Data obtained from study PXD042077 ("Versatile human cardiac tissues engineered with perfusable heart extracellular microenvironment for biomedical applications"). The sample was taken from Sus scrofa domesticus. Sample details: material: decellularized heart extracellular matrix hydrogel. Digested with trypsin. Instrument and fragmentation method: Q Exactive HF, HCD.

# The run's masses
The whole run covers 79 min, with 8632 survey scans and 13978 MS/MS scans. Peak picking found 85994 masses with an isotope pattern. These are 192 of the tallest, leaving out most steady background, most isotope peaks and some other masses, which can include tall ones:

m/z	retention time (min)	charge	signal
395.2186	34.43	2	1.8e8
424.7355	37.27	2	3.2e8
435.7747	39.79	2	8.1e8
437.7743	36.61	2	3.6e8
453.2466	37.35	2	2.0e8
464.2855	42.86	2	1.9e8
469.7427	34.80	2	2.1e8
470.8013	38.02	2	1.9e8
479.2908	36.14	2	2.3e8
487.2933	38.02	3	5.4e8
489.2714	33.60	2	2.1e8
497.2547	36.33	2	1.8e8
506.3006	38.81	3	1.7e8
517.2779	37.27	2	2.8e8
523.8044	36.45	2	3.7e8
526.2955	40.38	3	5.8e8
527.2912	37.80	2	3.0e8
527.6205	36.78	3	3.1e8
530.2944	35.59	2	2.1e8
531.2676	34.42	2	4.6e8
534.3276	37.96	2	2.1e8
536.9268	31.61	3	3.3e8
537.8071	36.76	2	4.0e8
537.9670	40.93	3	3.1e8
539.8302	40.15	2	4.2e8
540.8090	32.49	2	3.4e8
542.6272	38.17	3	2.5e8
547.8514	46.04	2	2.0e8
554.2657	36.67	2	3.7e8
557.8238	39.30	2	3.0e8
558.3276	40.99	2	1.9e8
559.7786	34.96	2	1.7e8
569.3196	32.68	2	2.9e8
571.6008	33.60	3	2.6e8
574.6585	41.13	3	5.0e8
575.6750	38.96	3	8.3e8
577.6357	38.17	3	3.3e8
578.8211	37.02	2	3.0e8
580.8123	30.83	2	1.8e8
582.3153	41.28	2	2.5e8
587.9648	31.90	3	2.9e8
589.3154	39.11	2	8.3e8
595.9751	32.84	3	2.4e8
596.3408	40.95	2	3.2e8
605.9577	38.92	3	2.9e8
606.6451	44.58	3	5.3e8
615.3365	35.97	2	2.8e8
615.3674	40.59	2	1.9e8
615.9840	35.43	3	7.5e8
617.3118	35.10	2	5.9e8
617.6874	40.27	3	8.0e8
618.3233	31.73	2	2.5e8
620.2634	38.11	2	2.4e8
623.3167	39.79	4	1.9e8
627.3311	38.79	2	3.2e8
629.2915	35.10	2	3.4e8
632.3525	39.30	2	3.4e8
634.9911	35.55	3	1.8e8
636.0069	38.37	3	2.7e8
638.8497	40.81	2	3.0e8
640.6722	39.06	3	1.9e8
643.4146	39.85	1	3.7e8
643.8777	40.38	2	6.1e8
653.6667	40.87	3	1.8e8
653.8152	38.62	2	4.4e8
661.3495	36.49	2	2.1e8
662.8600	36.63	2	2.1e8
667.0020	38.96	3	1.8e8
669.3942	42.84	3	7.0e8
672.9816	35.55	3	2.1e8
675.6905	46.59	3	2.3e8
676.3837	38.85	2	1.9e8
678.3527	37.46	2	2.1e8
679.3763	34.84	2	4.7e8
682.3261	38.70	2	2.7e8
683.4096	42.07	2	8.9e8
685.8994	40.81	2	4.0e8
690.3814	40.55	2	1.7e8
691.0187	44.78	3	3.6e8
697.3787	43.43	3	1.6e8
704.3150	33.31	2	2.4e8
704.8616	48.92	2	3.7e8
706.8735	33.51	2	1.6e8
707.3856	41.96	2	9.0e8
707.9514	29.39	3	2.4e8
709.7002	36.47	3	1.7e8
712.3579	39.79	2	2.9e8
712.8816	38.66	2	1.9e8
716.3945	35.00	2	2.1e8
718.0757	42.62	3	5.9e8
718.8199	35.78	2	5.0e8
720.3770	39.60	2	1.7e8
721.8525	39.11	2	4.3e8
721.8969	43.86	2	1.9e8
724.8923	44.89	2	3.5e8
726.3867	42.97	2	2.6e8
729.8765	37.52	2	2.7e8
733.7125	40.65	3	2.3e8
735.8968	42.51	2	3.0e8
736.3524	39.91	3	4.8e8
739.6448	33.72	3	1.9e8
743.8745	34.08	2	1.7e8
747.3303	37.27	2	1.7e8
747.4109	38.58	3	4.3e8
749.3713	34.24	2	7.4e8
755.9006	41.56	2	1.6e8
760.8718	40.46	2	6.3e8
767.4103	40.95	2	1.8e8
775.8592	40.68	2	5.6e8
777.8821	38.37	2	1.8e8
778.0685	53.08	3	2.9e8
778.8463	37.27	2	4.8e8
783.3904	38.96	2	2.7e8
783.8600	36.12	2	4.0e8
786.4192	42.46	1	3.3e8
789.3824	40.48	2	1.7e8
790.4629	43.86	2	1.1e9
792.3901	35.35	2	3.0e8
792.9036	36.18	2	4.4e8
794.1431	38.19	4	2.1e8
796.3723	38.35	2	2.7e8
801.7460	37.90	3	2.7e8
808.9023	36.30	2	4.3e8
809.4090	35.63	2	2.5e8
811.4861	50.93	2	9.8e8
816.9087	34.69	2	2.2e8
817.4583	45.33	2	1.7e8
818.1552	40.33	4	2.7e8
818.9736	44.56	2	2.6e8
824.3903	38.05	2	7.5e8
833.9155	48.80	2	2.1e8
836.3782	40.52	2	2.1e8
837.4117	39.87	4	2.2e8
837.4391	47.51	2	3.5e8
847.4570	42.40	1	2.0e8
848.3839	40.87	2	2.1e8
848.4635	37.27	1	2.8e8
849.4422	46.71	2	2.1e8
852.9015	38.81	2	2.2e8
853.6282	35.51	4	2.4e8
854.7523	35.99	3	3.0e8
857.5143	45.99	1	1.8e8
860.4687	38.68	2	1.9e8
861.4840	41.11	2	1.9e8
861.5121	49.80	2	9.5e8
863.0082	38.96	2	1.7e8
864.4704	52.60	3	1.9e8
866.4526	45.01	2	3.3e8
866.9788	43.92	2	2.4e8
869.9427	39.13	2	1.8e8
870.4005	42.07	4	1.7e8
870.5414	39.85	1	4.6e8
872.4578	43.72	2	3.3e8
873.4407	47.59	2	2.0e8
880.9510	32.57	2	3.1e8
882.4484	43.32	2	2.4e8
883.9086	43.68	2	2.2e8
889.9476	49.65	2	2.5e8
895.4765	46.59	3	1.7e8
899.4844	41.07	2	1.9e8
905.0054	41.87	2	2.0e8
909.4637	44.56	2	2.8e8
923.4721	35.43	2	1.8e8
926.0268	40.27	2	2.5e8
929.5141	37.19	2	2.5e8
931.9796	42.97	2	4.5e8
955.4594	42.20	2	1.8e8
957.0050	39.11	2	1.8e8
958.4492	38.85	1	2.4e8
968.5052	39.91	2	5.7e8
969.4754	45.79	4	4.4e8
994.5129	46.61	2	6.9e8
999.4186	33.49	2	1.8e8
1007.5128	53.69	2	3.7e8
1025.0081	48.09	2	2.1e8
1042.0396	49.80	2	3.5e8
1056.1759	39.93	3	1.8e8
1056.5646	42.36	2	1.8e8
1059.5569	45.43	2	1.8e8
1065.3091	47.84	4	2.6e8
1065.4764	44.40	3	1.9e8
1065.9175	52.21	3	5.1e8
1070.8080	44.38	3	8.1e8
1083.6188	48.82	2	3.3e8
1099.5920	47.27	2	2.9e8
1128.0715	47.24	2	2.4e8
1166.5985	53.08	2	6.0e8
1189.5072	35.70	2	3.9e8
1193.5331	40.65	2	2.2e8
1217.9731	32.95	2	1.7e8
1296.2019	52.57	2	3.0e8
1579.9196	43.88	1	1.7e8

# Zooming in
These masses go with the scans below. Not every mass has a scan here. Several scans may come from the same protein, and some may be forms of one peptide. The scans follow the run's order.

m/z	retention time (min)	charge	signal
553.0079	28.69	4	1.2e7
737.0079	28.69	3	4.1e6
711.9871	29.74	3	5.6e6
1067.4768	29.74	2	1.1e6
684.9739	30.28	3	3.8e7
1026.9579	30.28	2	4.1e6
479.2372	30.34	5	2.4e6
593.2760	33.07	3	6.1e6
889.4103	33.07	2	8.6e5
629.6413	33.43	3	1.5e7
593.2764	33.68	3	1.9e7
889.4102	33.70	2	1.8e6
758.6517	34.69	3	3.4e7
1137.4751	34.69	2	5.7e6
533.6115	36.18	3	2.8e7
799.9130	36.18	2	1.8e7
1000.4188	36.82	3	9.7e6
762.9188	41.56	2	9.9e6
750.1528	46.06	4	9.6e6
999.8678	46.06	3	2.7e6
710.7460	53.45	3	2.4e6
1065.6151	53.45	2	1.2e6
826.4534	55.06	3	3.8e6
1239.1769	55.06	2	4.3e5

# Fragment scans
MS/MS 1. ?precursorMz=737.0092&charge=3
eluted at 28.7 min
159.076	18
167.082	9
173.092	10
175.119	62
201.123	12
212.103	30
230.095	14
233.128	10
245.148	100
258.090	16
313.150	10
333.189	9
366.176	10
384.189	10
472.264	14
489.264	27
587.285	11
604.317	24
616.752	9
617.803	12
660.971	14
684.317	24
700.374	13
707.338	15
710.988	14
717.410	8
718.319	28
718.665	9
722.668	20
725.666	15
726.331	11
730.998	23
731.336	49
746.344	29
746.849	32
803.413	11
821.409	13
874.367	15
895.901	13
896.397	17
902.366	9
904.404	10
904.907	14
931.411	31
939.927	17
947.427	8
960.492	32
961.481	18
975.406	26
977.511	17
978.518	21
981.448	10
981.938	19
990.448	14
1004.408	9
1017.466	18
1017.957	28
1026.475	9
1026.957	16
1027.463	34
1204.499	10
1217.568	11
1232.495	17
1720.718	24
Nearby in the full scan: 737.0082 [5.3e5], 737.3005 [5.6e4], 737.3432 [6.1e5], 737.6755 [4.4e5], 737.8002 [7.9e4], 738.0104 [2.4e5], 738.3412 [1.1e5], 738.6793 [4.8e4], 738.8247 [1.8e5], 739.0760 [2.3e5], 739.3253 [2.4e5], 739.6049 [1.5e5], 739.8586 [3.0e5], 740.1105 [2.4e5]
Peaks accounted for:
ion	m/z
b2	159.076
TA internal	173.092
y1	175.119
b3-H2O	212.103
PC[+57.0215]-CO internal	230.095
y4²⁺	245.148
PC[+57.0215] internal	258.090
b4-H2O	313.150
b5-H2O	384.189
y4-NH3	472.264
y8²⁺	489.264
y5-NH3	587.285
y5	604.317
b11²⁺	616.752
y10²⁺	617.803
y17³⁺	684.317
y6-NH3	700.374
y6	717.410
b7	718.319
parent-H2O³⁺	730.998
parent-NH3³⁺	731.336
y12²⁺	746.344
y12²⁺ M+1	746.849
y14-NH3²⁺	895.901
b16²⁺	896.397
y14²⁺	904.404
y14²⁺ M+1	904.907
y15-NH3²⁺	931.411
y15²⁺	939.927
y8-NH3	960.492
b9	975.406
y8	977.511
y8 M+1	978.518
y16-H2O²⁺	981.448
y16-NH3²⁺	981.938
y16²⁺	990.448
y17-NH3²⁺	1017.466
b18²⁺	1017.957
a11	1204.499
y10-NH3	1217.568
b11	1232.495
b15	1720.718
Top candidate: GTATAC[+57.0215]RPC[+57.0215]PC[+57.0215]PYIDASRR 0.99
Protein: Basement membrane-specific heparan sulfate proteoglycan core protein (A0A481BCW8)

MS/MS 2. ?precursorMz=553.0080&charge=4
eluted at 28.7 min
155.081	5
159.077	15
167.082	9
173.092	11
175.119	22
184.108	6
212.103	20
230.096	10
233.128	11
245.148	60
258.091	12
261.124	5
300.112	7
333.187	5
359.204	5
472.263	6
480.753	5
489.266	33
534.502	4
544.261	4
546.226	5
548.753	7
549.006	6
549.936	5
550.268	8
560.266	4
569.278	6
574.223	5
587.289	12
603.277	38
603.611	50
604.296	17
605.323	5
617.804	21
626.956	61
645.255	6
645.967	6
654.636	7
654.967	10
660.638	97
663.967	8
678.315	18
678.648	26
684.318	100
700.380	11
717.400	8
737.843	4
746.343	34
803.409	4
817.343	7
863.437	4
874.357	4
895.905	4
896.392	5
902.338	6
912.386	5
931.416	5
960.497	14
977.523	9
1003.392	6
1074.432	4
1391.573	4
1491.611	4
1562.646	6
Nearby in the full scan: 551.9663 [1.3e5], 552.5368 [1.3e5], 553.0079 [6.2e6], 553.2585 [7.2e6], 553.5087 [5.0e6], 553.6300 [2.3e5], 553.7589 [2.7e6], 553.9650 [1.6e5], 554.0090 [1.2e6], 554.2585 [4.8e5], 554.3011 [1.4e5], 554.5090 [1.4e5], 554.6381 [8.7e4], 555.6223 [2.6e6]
Same neutral mass as scan 1, in a different charge state and at about the same time. The peaks in common include that scan's y1, y4²⁺, y6, y8, y8²⁺, y10²⁺, y12²⁺ and y17³⁺.
Peaks accounted for:
ion	m/z
TA-H2O internal	155.081
b2	159.077
TA internal	173.092
y1	175.119
b3-H2O	212.103
PC[+57.0215]-CO internal	230.096
PY-CO internal	233.128
y4²⁺	245.148
PC[+57.0215] internal	258.091
PY internal	261.124
y6²⁺	359.204
y4-NH3	472.263
y8-NH3²⁺	480.753
y8²⁺	489.266
parent-NH3⁴⁺	548.753
parent-NH3⁴⁺ M+1	549.006
y13³⁺	549.936
y13³⁺ M+1	550.268
y9²⁺	569.278
C[+57.0215]RPC[+57.0215] internal	574.223
y5-NH3	587.289
y14³⁺	603.277
y14³⁺ M+1	603.611
y10²⁺	617.804
y15³⁺	626.956
y16³⁺	660.638
y17³⁺	684.318
y6-NH3	700.380
y6	717.400
y12²⁺	746.343
y7-NH3	863.437
y14-NH3²⁺	895.905
b16²⁺	896.392
y15-NH3²⁺	931.416
y8-NH3	960.497
y8	977.523
Top candidate: GTATAC[+57.0215]RPC[+57.0215]PC[+57.0215]PYIDASRR 0.99
Protein: Basement membrane-specific heparan sulfate proteoglycan core protein (A0A481BCW8)

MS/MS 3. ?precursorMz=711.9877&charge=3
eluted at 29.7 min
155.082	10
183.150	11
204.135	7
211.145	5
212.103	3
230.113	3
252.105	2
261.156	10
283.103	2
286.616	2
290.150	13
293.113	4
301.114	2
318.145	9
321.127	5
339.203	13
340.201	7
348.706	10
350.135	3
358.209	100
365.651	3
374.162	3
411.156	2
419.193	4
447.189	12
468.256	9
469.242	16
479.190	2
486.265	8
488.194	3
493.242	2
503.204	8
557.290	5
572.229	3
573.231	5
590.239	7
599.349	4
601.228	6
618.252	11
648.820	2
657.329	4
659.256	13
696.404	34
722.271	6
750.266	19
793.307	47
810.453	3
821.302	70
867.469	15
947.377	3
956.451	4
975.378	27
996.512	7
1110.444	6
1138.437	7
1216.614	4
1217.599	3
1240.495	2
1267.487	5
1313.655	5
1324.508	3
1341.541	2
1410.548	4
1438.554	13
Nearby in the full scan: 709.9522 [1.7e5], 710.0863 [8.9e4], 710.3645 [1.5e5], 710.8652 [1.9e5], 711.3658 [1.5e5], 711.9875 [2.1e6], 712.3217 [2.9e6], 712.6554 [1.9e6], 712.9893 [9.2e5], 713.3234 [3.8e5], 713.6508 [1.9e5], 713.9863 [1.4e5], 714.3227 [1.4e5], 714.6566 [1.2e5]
Peaks accounted for:
ion	m/z
PG internal	155.082
PI-CO internal	183.150
y2	204.135
PI internal	211.145
NP internal	212.103
b3²⁺	252.105
y3	261.156
EGN-H2O internal	283.103
b4-H2O²⁺	286.616
YE internal	293.113
EGN internal	301.114
PGY internal	318.145
PIQ internal	339.203
y4-H2O	340.201
y7²⁺	348.706
GYE internal	350.135
y4	358.209
b2	374.162
b6²⁺	411.156
PGYE internal	447.189
y5-NH3	469.242
b8-H2O²⁺	479.190
y5	486.265
b8²⁺	488.194
b3	503.204
b4-H2O	572.229
b4	590.239
y6	599.349
PGYEGN internal	618.252
y13-NH3²⁺	648.820
y13²⁺	657.329
y7	696.404
a5	722.271
b5	750.266
a6	793.307
y8	810.453
b6	821.302
y9	867.469
a8	947.377
b8	975.378
y10	996.512
a9	1110.444
b9	1138.437
b10	1267.487
y13	1313.655
b11	1324.508
a12	1410.548
b12	1438.554
Top candidate: [+57.0215]-RC[+57.0215]ESC[+57.0215]APGYEGNPIQPGGK 0.85
Protein: Basement membrane-specific heparan sulfate proteoglycan core protein (A0A481BCW8)

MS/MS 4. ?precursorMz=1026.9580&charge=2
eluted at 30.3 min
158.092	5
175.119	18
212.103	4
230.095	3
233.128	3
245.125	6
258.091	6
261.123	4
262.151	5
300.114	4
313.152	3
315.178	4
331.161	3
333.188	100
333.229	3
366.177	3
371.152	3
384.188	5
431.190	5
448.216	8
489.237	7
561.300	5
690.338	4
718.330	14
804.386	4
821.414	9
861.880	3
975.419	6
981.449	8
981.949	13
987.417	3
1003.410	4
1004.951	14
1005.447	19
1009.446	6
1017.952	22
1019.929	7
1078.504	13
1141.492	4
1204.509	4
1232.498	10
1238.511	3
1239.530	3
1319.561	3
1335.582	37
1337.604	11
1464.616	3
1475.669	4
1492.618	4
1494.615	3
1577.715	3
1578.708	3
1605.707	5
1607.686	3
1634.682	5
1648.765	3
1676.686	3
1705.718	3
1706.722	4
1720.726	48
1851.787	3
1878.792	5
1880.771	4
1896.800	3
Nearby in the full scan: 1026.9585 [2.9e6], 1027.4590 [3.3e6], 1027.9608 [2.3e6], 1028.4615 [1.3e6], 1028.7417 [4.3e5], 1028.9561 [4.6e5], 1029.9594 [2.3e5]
Relative to scan 2, this peptide measures about 156.10 Da lighter. The peaks in common include scan 2's y1. Shifted by that mass: scan 2's y6 to 561.300 (y5 here), y8 to 821.414 (y7 here).
Peaks accounted for:
ion	m/z
y1-NH3	158.092
y1	175.119
b3-H2O	212.103
PC[+57.0215]-CO internal	230.095
PY-CO internal	233.128
y2-NH3	245.125
PC[+57.0215] internal	258.091
PY internal	261.123
y2	262.151
b4-H2O	313.152
y3-H2O	315.178
b4	331.161
y3	333.188
b5-H2O	384.188
y4-NH3	431.190
y4	448.216
PYID internal	489.237
y5	561.300
a7	690.338
b7	718.330
y7-NH3	804.386
y7	821.414
y14²⁺	861.880
b9	975.419
y8	981.449
parent-H2O²⁺	1017.952
y9	1078.504
a11	1204.509
b11	1232.498
y11	1335.582
a13	1464.616
b13	1492.618
b14	1605.707
y13-NH3	1634.682
y14-NH3	1705.718
y14-NH3 M+1	1706.722
b15	1720.726
b17	1878.792
Top candidate: GTATAC[+57.0215]RPC[+57.0215]PC[+57.0215]PYIDASR 0.99
Protein: Basement membrane-specific heparan sulfate proteoglycan core protein (A0A481BCW8)

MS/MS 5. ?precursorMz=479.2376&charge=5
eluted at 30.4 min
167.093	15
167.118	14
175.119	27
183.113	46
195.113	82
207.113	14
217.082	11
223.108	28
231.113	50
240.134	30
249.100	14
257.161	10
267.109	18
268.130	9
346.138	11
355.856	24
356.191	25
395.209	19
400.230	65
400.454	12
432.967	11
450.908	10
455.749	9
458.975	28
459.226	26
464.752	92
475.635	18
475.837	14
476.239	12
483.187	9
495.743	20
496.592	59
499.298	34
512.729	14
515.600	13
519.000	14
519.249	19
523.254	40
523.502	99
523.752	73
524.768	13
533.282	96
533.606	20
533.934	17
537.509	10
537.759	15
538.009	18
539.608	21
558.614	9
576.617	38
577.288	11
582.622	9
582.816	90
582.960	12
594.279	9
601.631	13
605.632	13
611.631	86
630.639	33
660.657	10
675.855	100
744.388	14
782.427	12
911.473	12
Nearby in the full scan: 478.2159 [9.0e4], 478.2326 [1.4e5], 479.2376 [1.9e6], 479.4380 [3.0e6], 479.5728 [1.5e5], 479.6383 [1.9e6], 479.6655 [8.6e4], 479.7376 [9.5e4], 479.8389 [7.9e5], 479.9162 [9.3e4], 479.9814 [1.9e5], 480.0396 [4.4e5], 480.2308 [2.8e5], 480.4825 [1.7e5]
Peaks accounted for:
ion	m/z
y1	175.119
SE internal	217.082
EH-H2O internal	249.100
a2	257.161
EH internal	267.109
b2-NH3	268.130
y9³⁺	355.856
y9³⁺ M+1	356.191
b3-H2O	395.209
y7²⁺	400.230
y11³⁺	450.908
y8-H2O²⁺	455.749
y8²⁺	464.752
parent-H2O⁵⁺	475.635
parent-NH3⁵⁺	475.837
SEEH internal	483.187
y12³⁺	496.592
y4	499.298
b8-H2O²⁺	512.729
y9-NH3²⁺	524.768
y9²⁺	533.282
y13³⁺	539.608
y14³⁺	582.622
y10²⁺	582.816
y14³⁺ M+1	582.960
y15³⁺	611.631
y16³⁺	660.657
y11²⁺	675.855
y12²⁺	744.388
y7-NH3	782.427
y8-NH3	911.473
Top candidate: [+57.0215]-QVQFSEEHWVHESGRPVQR 0.50; or QVQFSEEH[+57.0215]WVHESGRPVQR 0.10; or QVQFSEE[+57.0215]HWVHESGRPVQR 0.05; or QVQFSE[+57.0215]EHWVHESGRPVQR 0.05
Positional isomers that this scan does not fully resolve.
Protein: Basement membrane-specific heparan sulfate proteoglycan core protein (A0A481BCW8), if the peptide is right

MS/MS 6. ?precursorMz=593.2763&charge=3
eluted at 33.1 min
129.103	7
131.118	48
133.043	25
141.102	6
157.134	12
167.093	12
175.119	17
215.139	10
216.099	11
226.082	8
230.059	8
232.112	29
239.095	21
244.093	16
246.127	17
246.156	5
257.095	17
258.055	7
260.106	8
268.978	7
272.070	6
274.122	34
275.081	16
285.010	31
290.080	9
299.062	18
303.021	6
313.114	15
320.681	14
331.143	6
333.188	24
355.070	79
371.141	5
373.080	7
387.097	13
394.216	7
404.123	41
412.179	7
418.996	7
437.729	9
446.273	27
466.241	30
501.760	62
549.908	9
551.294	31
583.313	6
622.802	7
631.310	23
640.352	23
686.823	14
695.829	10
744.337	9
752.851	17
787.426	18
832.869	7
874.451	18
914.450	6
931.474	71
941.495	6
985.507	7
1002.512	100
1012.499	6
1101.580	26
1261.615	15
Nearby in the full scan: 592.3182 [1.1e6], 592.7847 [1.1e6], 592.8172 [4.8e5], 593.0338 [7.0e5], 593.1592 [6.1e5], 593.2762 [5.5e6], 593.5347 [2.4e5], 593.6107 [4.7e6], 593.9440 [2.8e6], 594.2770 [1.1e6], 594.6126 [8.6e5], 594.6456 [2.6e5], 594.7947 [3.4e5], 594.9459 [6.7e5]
Peaks accounted for:
ion	m/z
immonium C(cam)	133.043
y1	175.119
AGS internal	216.099
NE-H2O internal	226.082
C[+57.0215]V-CO internal	232.112
NE internal	244.093
a2	246.127
y2	246.156
C[+57.0215]V internal	260.106
EC[+57.0215]-H2O internal	272.070
b2	274.122
C[+57.0215]N internal	275.081
EC[+57.0215] internal	290.080
y5²⁺	320.681
C[+57.0215]VA internal	331.143
y3	333.188
b3-NH3	371.141
y6²⁺	394.216
C[+57.0215]NE internal	404.123
y7²⁺	437.729
y4	446.273
y8²⁺	466.241
y9²⁺	501.760
y10²⁺	551.294
y11-NH3²⁺	622.802
y11²⁺	631.310
y5	640.352
y12-H2O²⁺	686.823
y12²⁺	695.829
y13-NH3²⁺	744.337
y13²⁺	752.851
y6	787.426
y14²⁺	832.869
y7	874.451
y8-NH3	914.450
y8	931.474
y9	1002.512
y10	1101.580
y11	1261.615
Top candidate: LC[+57.0215]NEC[+57.0215]VAGSFH[+57.0215]LSAR 0.90
Protein: Basement membrane-specific heparan sulfate proteoglycan core protein (A0A481BCW8)

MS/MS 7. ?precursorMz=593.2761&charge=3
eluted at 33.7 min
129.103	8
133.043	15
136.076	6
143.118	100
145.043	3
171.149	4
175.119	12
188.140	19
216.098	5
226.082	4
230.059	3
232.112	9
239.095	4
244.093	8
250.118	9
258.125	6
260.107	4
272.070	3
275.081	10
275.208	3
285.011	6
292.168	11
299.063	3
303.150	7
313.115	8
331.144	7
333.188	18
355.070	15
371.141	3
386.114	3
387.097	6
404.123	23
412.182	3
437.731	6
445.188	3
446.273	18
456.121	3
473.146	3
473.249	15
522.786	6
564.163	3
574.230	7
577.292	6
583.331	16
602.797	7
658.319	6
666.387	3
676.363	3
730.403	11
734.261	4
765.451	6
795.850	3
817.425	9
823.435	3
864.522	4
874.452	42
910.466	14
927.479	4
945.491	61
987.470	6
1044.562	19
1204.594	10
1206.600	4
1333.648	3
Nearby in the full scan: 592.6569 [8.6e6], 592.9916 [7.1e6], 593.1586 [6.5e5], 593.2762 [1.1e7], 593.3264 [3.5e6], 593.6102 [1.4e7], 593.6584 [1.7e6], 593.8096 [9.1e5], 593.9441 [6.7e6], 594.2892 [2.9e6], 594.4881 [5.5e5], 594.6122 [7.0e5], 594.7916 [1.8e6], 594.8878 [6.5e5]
The same precursor as scan 6. A modification may sit on another residue here, which would move the fragments between the two sites. Shared peaks include that scan's y1, y3 and y4.
Peaks accounted for:
ion	m/z
immonium C(cam)	133.043
a1	143.118
y1	175.119
AGS internal	216.098
NE-H2O internal	226.082
C[+57.0215]V-CO internal	232.112
NE internal	244.093
C[+57.0215]V internal	260.107
C[+57.0215]N internal	275.081
y5²⁺	292.168
a2	303.150
b2	331.144
y3	333.188
C[+57.0215]NE-H2O internal	386.114
C[+57.0215]NE internal	404.123
y8²⁺	437.731
b3	445.188
y4	446.273
y9²⁺	473.249
y10²⁺	522.786
b4	574.230
y5	583.331
y11²⁺	602.797
y12-H2O²⁺	658.319
y6	730.403
b5	734.261
y14-NH3²⁺	795.850
y7	817.425
y8	874.452
y9-H2O	927.479
y9	945.491
y10	1044.562
y11	1204.594
y12	1333.648
Top candidate: [+57.0215]-LC[+57.0215]NEC[+57.0215]VAGSFHLSAR 0.90
Protein: Basement membrane-specific heparan sulfate proteoglycan core protein (A0A481BCW8)

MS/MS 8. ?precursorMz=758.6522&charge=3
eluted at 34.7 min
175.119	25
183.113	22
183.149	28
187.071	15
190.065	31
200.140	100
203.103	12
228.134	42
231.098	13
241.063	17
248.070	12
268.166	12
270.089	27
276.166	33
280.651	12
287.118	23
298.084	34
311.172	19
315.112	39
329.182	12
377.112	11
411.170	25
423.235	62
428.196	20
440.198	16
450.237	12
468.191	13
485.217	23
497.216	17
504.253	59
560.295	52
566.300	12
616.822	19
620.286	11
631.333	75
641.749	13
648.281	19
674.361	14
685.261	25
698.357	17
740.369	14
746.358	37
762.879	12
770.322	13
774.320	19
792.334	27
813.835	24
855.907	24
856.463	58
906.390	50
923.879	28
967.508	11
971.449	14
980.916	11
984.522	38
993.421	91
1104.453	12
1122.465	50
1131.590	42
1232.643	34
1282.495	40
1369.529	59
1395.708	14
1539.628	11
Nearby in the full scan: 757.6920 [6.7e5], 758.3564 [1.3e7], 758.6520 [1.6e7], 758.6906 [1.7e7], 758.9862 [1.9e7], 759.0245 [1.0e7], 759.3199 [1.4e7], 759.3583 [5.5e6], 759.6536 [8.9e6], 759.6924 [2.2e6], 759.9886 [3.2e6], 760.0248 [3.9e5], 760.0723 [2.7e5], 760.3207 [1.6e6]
Peaks accounted for:
ion	m/z
y1	175.119
DA internal	187.071
a1	190.065
SC[+57.0215] internal	248.070
PIG internal	268.166
y2	276.166
y4²⁺	280.651
a2	287.118
b2	315.112
SC[+57.0215]E internal	377.112
y3	423.235
b3	428.196
b4	485.217
y8²⁺	497.216
y4	560.295
a5	620.286
y5	631.333
y10²⁺	641.749
b5	648.281
y11²⁺	685.261
y6	746.358
y13²⁺	770.322
b7-H2O	774.320
b7	792.334
y14²⁺	813.835
y7	906.390
y16²⁺	923.879
y8	993.421
y9-H2O	1104.453
y9	1122.465
y10	1282.495
y11	1369.529
y13	1539.628
Top candidate: [+57.0215]-C[+57.0215]PIGYSGLSC[+57.0215]ESC[+57.0215]DAHFTR 0.75
Protein: Basement membrane-specific heparan sulfate proteoglycan core protein (A0A481BCW8), if the peptide is right

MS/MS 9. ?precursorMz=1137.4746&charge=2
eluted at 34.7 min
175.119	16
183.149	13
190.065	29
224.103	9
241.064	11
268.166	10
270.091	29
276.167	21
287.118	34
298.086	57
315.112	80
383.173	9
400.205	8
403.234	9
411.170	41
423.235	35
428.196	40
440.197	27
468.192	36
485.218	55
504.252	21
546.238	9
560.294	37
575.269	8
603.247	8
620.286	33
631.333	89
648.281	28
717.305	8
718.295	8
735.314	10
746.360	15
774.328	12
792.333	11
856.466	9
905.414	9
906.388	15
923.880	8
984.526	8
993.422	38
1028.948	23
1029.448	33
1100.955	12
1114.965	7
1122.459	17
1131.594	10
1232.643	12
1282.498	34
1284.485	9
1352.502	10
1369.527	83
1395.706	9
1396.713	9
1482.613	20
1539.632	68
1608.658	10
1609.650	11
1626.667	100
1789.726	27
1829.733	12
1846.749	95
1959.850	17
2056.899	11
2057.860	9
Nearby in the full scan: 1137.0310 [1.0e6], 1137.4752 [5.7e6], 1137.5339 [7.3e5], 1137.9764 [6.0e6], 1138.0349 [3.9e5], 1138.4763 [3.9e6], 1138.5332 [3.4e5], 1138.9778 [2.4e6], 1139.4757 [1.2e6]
Peaks accounted for:
ion	m/z
y1	175.119
a1	190.065
PIG internal	268.166
y2	276.167
a2	287.118
b2	315.112
a3	400.205
y3	423.235
b3	428.196
b4	485.218
y4	560.294
a5	620.286
y5	631.333
b5	648.281
b6-H2O	717.305
b6	735.314
y6	746.360
b7-H2O	774.328
b7	792.333
b8	905.414
y7	906.388
y16²⁺	923.880
y8	993.422
y18²⁺	1028.948
y18²⁺ M+1	1029.448
y9	1122.459
y10	1282.498
y11-NH3	1352.502
y11	1369.527
y12	1482.613
y13	1539.632
y14-H2O	1608.658
y14-NH3	1609.650
y14	1626.667
y15	1789.726
y16-NH3	1829.733
y16	1846.749
y17	1959.850
y18	2056.899
Top candidate: [+57.0215]-C[+57.0215]PIGYSGLSC[+57.0215]ESC[+57.0215]DAHFTR 0.90
Protein: Basement membrane-specific heparan sulfate proteoglycan core protein (A0A481BCW8)

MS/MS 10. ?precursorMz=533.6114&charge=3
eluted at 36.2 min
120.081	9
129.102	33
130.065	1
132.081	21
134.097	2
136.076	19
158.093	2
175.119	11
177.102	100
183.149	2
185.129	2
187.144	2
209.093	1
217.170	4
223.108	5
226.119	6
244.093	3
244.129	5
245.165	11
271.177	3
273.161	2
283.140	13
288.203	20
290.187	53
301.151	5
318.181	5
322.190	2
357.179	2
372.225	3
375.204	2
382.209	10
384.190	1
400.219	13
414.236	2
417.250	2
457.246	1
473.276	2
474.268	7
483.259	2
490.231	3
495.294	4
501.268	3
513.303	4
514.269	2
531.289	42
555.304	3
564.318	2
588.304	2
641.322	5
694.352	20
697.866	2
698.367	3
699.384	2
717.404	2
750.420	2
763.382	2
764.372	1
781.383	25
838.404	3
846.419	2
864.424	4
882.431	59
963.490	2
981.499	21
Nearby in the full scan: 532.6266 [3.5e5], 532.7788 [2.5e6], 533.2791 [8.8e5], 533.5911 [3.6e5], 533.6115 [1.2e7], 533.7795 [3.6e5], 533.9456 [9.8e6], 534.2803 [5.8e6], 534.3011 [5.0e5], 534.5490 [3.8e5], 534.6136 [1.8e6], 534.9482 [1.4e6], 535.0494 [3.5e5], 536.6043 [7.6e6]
Peaks accounted for:
ion	m/z
immonium F	120.081
immonium Y	136.076
y1-NH3	158.093
y1	175.119
a1	177.102
GGE internal	244.093
DK internal	244.129
y2-NH3	271.177
y2	288.203
a2	290.187
b5-NH3²⁺	301.151
b2	318.181
GGEL internal	357.179
b3	375.204
y3-NH3	400.219
LGDK internal	414.236
y3	417.250
y4-NH3	457.246
y4	474.268
b4	490.231
y5	531.289
y10²⁺	555.304
y12²⁺	641.322
y6	694.352
y13²⁺	697.866
y13²⁺ M+1	698.367
b6-H2O	699.384
y7-H2O	763.382
y7	781.383
y8-H2O	864.424
y8	882.431
y9-H2O	963.490
y9	981.499
Top candidate: [+57.0215]-FLGDKVTSYGGELR 0.90
Protein: Basement membrane-specific heparan sulfate proteoglycan core protein (A0A481BCW8)

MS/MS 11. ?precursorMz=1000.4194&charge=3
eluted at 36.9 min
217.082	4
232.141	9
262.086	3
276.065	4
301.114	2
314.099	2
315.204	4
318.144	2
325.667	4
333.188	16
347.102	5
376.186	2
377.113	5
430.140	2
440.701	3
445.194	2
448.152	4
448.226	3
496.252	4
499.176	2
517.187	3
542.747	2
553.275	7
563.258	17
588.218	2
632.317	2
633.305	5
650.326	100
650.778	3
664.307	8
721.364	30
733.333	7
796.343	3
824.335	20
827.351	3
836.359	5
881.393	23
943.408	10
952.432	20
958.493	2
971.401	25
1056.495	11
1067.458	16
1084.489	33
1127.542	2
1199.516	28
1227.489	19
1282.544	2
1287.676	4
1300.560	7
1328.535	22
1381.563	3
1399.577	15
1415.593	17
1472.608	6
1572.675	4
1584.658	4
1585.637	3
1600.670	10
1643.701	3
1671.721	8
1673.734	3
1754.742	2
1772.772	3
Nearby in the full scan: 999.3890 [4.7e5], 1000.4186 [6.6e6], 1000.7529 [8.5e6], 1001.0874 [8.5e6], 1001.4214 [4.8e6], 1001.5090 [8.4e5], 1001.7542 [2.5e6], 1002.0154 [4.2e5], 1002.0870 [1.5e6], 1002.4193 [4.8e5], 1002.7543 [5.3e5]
Peaks accounted for:
ion	m/z
DT internal	217.082
y2	232.141
TC[+57.0215] internal	262.086
C[+57.0215]D internal	276.065
DGQ internal	301.114
PGY internal	318.144
y6²⁺	325.667
y3	333.188
C[+57.0215]DA internal	347.102
FLD internal	376.186
DTC[+57.0215] internal	377.113
LDTD internal	445.194
ATC[+57.0215]D internal	448.152
b3	448.226
y4	496.252
b8²⁺	542.747
y5	553.275
b4	563.258
y6-H2O	632.317
y6-NH3	633.305
y6	650.326
b10²⁺	650.778
b5	664.307
y7	721.364
a6	796.343
b6	824.335
b14-H2O²⁺	827.351
b14²⁺	836.359
y8	881.393
a7	943.408
y9	952.432
b7	971.401
a8	1056.495
y10	1067.458
b8	1084.489
b9	1199.516
y11	1227.489
b10-H2O	1282.544
b10	1300.560
y12	1328.535
y13-H2O	1381.563
y13	1399.577
b11	1415.593
b12	1472.608
a13	1572.675
y15	1584.658
b13	1600.670
b14	1671.721
b15-H2O	1754.742
b15	1772.772
Top candidate: [+57.0215]-RFSDTC[+57.0215]FLDTDGQATC[+57.0215]DAC[+57.0215]APGYTGR 0.50
Protein: Basement membrane-specific heparan sulfate proteoglycan core protein (A0A481BCW8), if the peptide is right

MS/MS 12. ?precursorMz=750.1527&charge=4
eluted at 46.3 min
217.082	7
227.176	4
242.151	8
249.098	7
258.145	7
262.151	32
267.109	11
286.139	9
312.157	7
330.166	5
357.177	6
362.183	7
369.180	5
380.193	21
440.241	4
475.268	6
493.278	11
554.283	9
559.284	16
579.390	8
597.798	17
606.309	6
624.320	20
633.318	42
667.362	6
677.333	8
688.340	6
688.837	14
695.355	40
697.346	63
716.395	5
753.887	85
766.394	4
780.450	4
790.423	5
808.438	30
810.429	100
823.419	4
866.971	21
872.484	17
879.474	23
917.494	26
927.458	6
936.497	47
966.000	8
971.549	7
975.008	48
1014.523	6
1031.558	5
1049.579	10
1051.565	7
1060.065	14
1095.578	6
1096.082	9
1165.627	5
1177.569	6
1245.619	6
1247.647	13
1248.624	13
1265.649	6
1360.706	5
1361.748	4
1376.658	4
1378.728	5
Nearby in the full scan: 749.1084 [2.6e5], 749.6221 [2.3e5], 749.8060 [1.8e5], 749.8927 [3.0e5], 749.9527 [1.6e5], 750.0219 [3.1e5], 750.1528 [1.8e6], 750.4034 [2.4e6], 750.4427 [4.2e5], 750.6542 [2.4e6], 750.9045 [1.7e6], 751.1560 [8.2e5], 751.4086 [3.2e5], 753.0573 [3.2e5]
Peaks accounted for:
ion	m/z
DT internal	217.082
LL internal	227.176
IQ internal	242.151
b2-H2O	249.098
y2	262.151
b2	267.109
GID internal	286.139
IDT-H2O internal	312.157
IDT internal	330.166
AGID internal	357.177
b3-H2O	362.183
b3	380.193
b8²⁺	440.241
b4-H2O	475.268
b4	493.278
y9²⁺	554.283
y5	559.284
y10²⁺	597.798
b5-H2O	606.309
b5	624.320
y11²⁺	633.318
a6	667.362
y12-H2O²⁺	688.340
y12-NH3²⁺	688.837
b6	695.355
y12²⁺	697.346
y13²⁺	753.887
b7-H2O	790.423
b7	808.438
y14²⁺	810.429
b8	879.474
y16²⁺	917.494
y8-NH3	927.458
b9	936.497
y17-H2O²⁺	966.000
y17²⁺	975.008
y18²⁺	1031.558
b10	1049.579
y19²⁺	1060.065
y20²⁺	1095.578
y20²⁺ M+1	1096.082
y10-NH3	1177.569
b12-H2O	1247.647
b12	1265.649
y12-NH3	1376.658
b13	1378.728
Top candidate: EHLLMALAGIDTLLIQASYTQRPAESR 0.99
Protein: Basement membrane-specific heparan sulfate proteoglycan core protein (A0A481BCW8)

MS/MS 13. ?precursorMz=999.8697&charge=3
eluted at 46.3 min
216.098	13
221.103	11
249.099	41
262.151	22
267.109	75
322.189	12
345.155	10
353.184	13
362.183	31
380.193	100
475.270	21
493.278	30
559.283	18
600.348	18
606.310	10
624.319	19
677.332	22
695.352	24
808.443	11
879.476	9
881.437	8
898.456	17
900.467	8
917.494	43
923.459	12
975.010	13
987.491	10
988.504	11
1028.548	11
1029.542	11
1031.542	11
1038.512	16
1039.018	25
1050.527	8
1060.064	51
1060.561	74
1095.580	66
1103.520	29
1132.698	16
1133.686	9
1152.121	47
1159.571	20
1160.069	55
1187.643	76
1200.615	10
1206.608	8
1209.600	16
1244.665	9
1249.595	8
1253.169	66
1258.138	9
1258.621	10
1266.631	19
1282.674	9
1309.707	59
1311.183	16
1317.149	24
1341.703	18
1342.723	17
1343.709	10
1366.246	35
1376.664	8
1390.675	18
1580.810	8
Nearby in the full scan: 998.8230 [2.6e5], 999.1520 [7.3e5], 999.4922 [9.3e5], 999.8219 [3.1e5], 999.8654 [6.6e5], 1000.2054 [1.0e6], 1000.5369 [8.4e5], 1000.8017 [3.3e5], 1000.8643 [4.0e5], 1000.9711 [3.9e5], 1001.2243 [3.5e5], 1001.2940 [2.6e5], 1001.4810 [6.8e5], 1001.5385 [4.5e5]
The same neutral mass as scan 12, at another charge and at about the same time. Recurring here: scan 12's b8, y2, y5, y16²⁺, y17²⁺, y18²⁺, y19²⁺ and y20²⁺.
Peaks accounted for:
ion	m/z
b2-H2O	249.099
y2	262.151
b2	267.109
b3-H2O	362.183
b3	380.193
b4-H2O	475.270
b4	493.278
y5	559.283
b5-H2O	606.310
b5	624.319
b6	695.352
b7	808.443
b8	879.476
y16²⁺	917.494
y17²⁺	975.010
y18²⁺	1031.542
y19²⁺	1060.064
y19²⁺ M+1	1060.561
y20²⁺	1095.580
y21²⁺	1152.121
y22²⁺	1187.643
y23²⁺	1253.169
y24²⁺	1309.707
y25²⁺	1366.246
y12-NH3	1376.664
Top candidate: EHLLMALAGIDTLLIQASYTQRPAESR 0.90
Protein: Basement membrane-specific heparan sulfate proteoglycan core protein (A0A481BCW8)

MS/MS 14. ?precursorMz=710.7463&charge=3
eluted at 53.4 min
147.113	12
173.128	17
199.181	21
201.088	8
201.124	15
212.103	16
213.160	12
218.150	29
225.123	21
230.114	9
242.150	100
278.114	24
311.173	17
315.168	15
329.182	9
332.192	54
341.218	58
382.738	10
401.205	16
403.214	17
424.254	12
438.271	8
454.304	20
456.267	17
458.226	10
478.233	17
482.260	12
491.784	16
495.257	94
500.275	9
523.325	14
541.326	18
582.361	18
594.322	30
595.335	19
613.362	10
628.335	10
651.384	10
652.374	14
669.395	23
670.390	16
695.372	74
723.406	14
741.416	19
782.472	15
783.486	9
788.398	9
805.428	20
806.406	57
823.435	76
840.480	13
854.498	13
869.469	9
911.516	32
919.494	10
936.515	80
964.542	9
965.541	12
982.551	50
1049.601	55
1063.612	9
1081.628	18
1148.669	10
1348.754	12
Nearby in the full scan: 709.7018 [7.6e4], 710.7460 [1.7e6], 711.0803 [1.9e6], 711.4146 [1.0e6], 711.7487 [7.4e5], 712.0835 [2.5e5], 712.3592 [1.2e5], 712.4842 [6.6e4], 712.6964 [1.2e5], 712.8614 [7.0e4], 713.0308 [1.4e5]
Peaks accounted for:
ion	m/z
y1	147.113
EA internal	201.088
y2-NH3	201.124
QT-H2O internal	212.103
VL internal	213.160
y2	218.150
b2-NH3	225.123
QT internal	230.114
b2	242.150
YN internal	278.114
LQS-H2O internal	311.173
y3-NH3	315.168
LQS internal	329.182
y3	332.192
b3	341.218
SLEA internal	401.205
y7-H2O²⁺	403.214
b4	454.304
QSLE internal	458.226
y4-NH3	478.233
y4	495.257
b5	582.361
y5	594.322
b6-H2O	651.384
b6-NH3	652.374
b6	669.395
y6	695.372
b7	782.472
y7-H2O	805.428
y7-NH3	806.406
y7	823.435
b8	911.516
y8-NH3	919.494
y8	936.515
b9-H2O	964.542
b9-NH3	965.541
b9	982.551
y9	1049.601
b10-H2O	1063.612
b10	1081.628
y10	1148.669
y12	1348.754
Top candidate: LQVLQSLEAVLIQTVYNAK 0.99
Protein: Basement membrane-specific heparan sulfate proteoglycan core protein (A0A481BCW8)

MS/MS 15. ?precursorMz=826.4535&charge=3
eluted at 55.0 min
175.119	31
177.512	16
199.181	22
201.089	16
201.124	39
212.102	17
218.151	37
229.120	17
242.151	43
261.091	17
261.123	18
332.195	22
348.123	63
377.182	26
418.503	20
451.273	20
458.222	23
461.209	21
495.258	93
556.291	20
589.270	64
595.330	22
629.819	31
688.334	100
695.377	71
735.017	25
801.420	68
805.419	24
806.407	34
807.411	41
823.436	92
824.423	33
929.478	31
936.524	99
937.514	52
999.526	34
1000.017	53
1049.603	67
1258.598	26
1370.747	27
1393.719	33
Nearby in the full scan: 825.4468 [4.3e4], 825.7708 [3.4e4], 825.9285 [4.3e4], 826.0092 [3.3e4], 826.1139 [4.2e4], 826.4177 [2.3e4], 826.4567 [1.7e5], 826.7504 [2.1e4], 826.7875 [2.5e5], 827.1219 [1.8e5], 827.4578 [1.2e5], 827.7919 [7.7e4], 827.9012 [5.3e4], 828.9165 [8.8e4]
Relative to scan 14, this peptide measures about 347.12 Da heavier. Recurring here: that scan's y2, y3, y4, y6, y7, y8 and y9. Moved by the same mass: scan 14's b2 to 589.270 (b5 here), b3 to 688.334 (b6 here), b4 to 801.420 (b7 here), b5 to 929.478 (b8 here).
Peaks accounted for:
ion	m/z
b2	201.089
y2-NH3	201.124
y2	218.151
LQ internal	242.151
y3	332.195
b3	348.123
VYN internal	377.182
b4	461.209
y4	495.258
b5	589.270
b6	688.334
y6	695.377
b7	801.420
y7-H2O	805.419
y7-NH3	806.407
y7	823.436
b8	929.478
y8	936.524
y9	1049.603
Top candidate: AEM[+15.9949]LQVLQSLEAVLIQTVYNAK 0.99
Protein: Basement membrane-specific heparan sulfate proteoglycan core protein (A0A481BCW8)

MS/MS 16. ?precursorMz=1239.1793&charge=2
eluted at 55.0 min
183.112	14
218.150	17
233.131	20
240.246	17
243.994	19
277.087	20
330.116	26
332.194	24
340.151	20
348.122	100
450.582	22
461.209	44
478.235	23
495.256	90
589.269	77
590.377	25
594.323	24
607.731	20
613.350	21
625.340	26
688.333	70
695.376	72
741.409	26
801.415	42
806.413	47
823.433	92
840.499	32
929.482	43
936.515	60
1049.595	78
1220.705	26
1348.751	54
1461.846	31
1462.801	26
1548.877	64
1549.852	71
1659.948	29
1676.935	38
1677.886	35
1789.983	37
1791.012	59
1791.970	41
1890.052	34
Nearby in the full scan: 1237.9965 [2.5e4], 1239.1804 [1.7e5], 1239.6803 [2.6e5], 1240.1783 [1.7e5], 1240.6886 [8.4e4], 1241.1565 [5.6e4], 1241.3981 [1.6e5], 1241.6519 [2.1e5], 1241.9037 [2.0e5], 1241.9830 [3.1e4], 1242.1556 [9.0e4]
The same neutral mass as scan 15, at another charge and at about the same time. Recurring here: that scan's b8, y2, y3, y4, y6, y7, y8 and y9.
Peaks accounted for:
ion	m/z
y2	218.150
EM[+15.9949] internal	277.087
b3-H2O	330.116
y3	332.194
b3	348.122
b4	461.209
y4-NH3	478.235
y4	495.256
b5	589.269
y5	594.323
b6	688.333
y6	695.376
b7	801.415
y7-NH3	806.413
y7	823.433
b8	929.482
y8	936.515
y9	1049.595
y12	1348.751
y13	1461.846
y14	1548.877
y15	1676.935
y16	1789.983
Top candidate: AEM[+15.9949]LQVLQSLEAVLIQTVYNAK 0.90
Protein: Basement membrane-specific heparan sulfate proteoglycan core protein (A0A481BCW8)

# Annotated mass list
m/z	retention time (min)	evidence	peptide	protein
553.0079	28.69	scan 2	GTATAC[+57.0215]RPC[+57.0215]PC[+57.0215]PYIDASRR	Basement membrane-specific heparan sulfate proteoglycan core protein (A0A481BCW8)
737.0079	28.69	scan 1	GTATAC[+57.0215]RPC[+57.0215]PC[+57.0215]PYIDASRR	Basement membrane-specific heparan sulfate proteoglycan core protein (A0A481BCW8)
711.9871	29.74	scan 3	[+57.0215]-RC[+57.0215]ESC[+57.0215]APGYEGNPIQPGGK	Basement membrane-specific heparan sulfate proteoglycan core protein (A0A481BCW8)
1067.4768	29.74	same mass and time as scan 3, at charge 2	[+57.0215]-RC[+57.0215]ESC[+57.0215]APGYEGNPIQPGGK	Basement membrane-specific heparan sulfate proteoglycan core protein (A0A481BCW8)
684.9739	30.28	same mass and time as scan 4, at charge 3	GTATAC[+57.0215]RPC[+57.0215]PC[+57.0215]PYIDASR	Basement membrane-specific heparan sulfate proteoglycan core protein (A0A481BCW8)
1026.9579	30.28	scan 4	GTATAC[+57.0215]RPC[+57.0215]PC[+57.0215]PYIDASR	Basement membrane-specific heparan sulfate proteoglycan core protein (A0A481BCW8)
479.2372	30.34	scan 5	[+57.0215]-QVQFSEEHWVHESGRPVQR (uncertain)	Basement membrane-specific heparan sulfate proteoglycan core protein (A0A481BCW8), if the peptide is right
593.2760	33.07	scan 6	LC[+57.0215]NEC[+57.0215]VAGSFH[+57.0215]LSAR	Basement membrane-specific heparan sulfate proteoglycan core protein (A0A481BCW8)
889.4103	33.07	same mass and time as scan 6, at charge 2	LC[+57.0215]NEC[+57.0215]VAGSFH[+57.0215]LSAR	Basement membrane-specific heparan sulfate proteoglycan core protein (A0A481BCW8)
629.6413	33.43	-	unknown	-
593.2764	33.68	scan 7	[+57.0215]-LC[+57.0215]NEC[+57.0215]VAGSFHLSAR	Basement membrane-specific heparan sulfate proteoglycan core protein (A0A481BCW8)
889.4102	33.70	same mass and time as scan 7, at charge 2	[+57.0215]-LC[+57.0215]NEC[+57.0215]VAGSFHLSAR	Basement membrane-specific heparan sulfate proteoglycan core protein (A0A481BCW8)
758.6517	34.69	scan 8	[+57.0215]-C[+57.0215]PIGYSGLSC[+57.0215]ESC[+57.0215]DAHFTR (uncertain)	Basement membrane-specific heparan sulfate proteoglycan core protein (A0A481BCW8), if the peptide is right
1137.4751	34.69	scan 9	[+57.0215]-C[+57.0215]PIGYSGLSC[+57.0215]ESC[+57.0215]DAHFTR	Basement membrane-specific heparan sulfate proteoglycan core protein (A0A481BCW8)
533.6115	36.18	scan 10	[+57.0215]-FLGDKVTSYGGELR	Basement membrane-specific heparan sulfate proteoglycan core protein (A0A481BCW8)
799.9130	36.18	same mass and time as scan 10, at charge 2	[+57.0215]-FLGDKVTSYGGELR	Basement membrane-specific heparan sulfate proteoglycan core protein (A0A481BCW8)
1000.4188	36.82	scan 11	[+57.0215]-RFSDTC[+57.0215]FLDTDGQATC[+57.0215]DAC[+57.0215]APGYTGR (uncertain)	Basement membrane-specific heparan sulfate proteoglycan core protein (A0A481BCW8), if the peptide is right
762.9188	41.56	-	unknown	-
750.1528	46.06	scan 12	EHLLMALAGIDTLLIQASYTQRPAESR	Basement membrane-specific heparan sulfate proteoglycan core protein (A0A481BCW8)
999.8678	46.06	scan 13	EHLLMALAGIDTLLIQASYTQRPAESR	Basement membrane-specific heparan sulfate proteoglycan core protein (A0A481BCW8)
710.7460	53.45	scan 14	LQVLQSLEAVLIQTVYNAK	Basement membrane-specific heparan sulfate proteoglycan core protein (A0A481BCW8)
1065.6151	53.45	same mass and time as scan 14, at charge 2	LQVLQSLEAVLIQTVYNAK	Basement membrane-specific heparan sulfate proteoglycan core protein (A0A481BCW8)
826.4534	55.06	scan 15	AEM[+15.9949]LQVLQSLEAVLIQTVYNAK	Basement membrane-specific heparan sulfate proteoglycan core protein (A0A481BCW8)
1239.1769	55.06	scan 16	AEM[+15.9949]LQVLQSLEAVLIQTVYNAK	Basement membrane-specific heparan sulfate proteoglycan core protein (A0A481BCW8)

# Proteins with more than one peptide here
- Scans 1, 2, 3, 4, 6, 7, 9, 10, 12, 13, 14, 15 and 16: 9 peptides of Basement membrane-specific heparan sulfate proteoglycan core protein (A0A481BCW8). These scans cover residues 683-704, 736-754, 809-827, 853-871, 905-919, 1000-1013 and 1078-1104 of its 4403 residues. Scans 5, 8 and 11 may belong here too.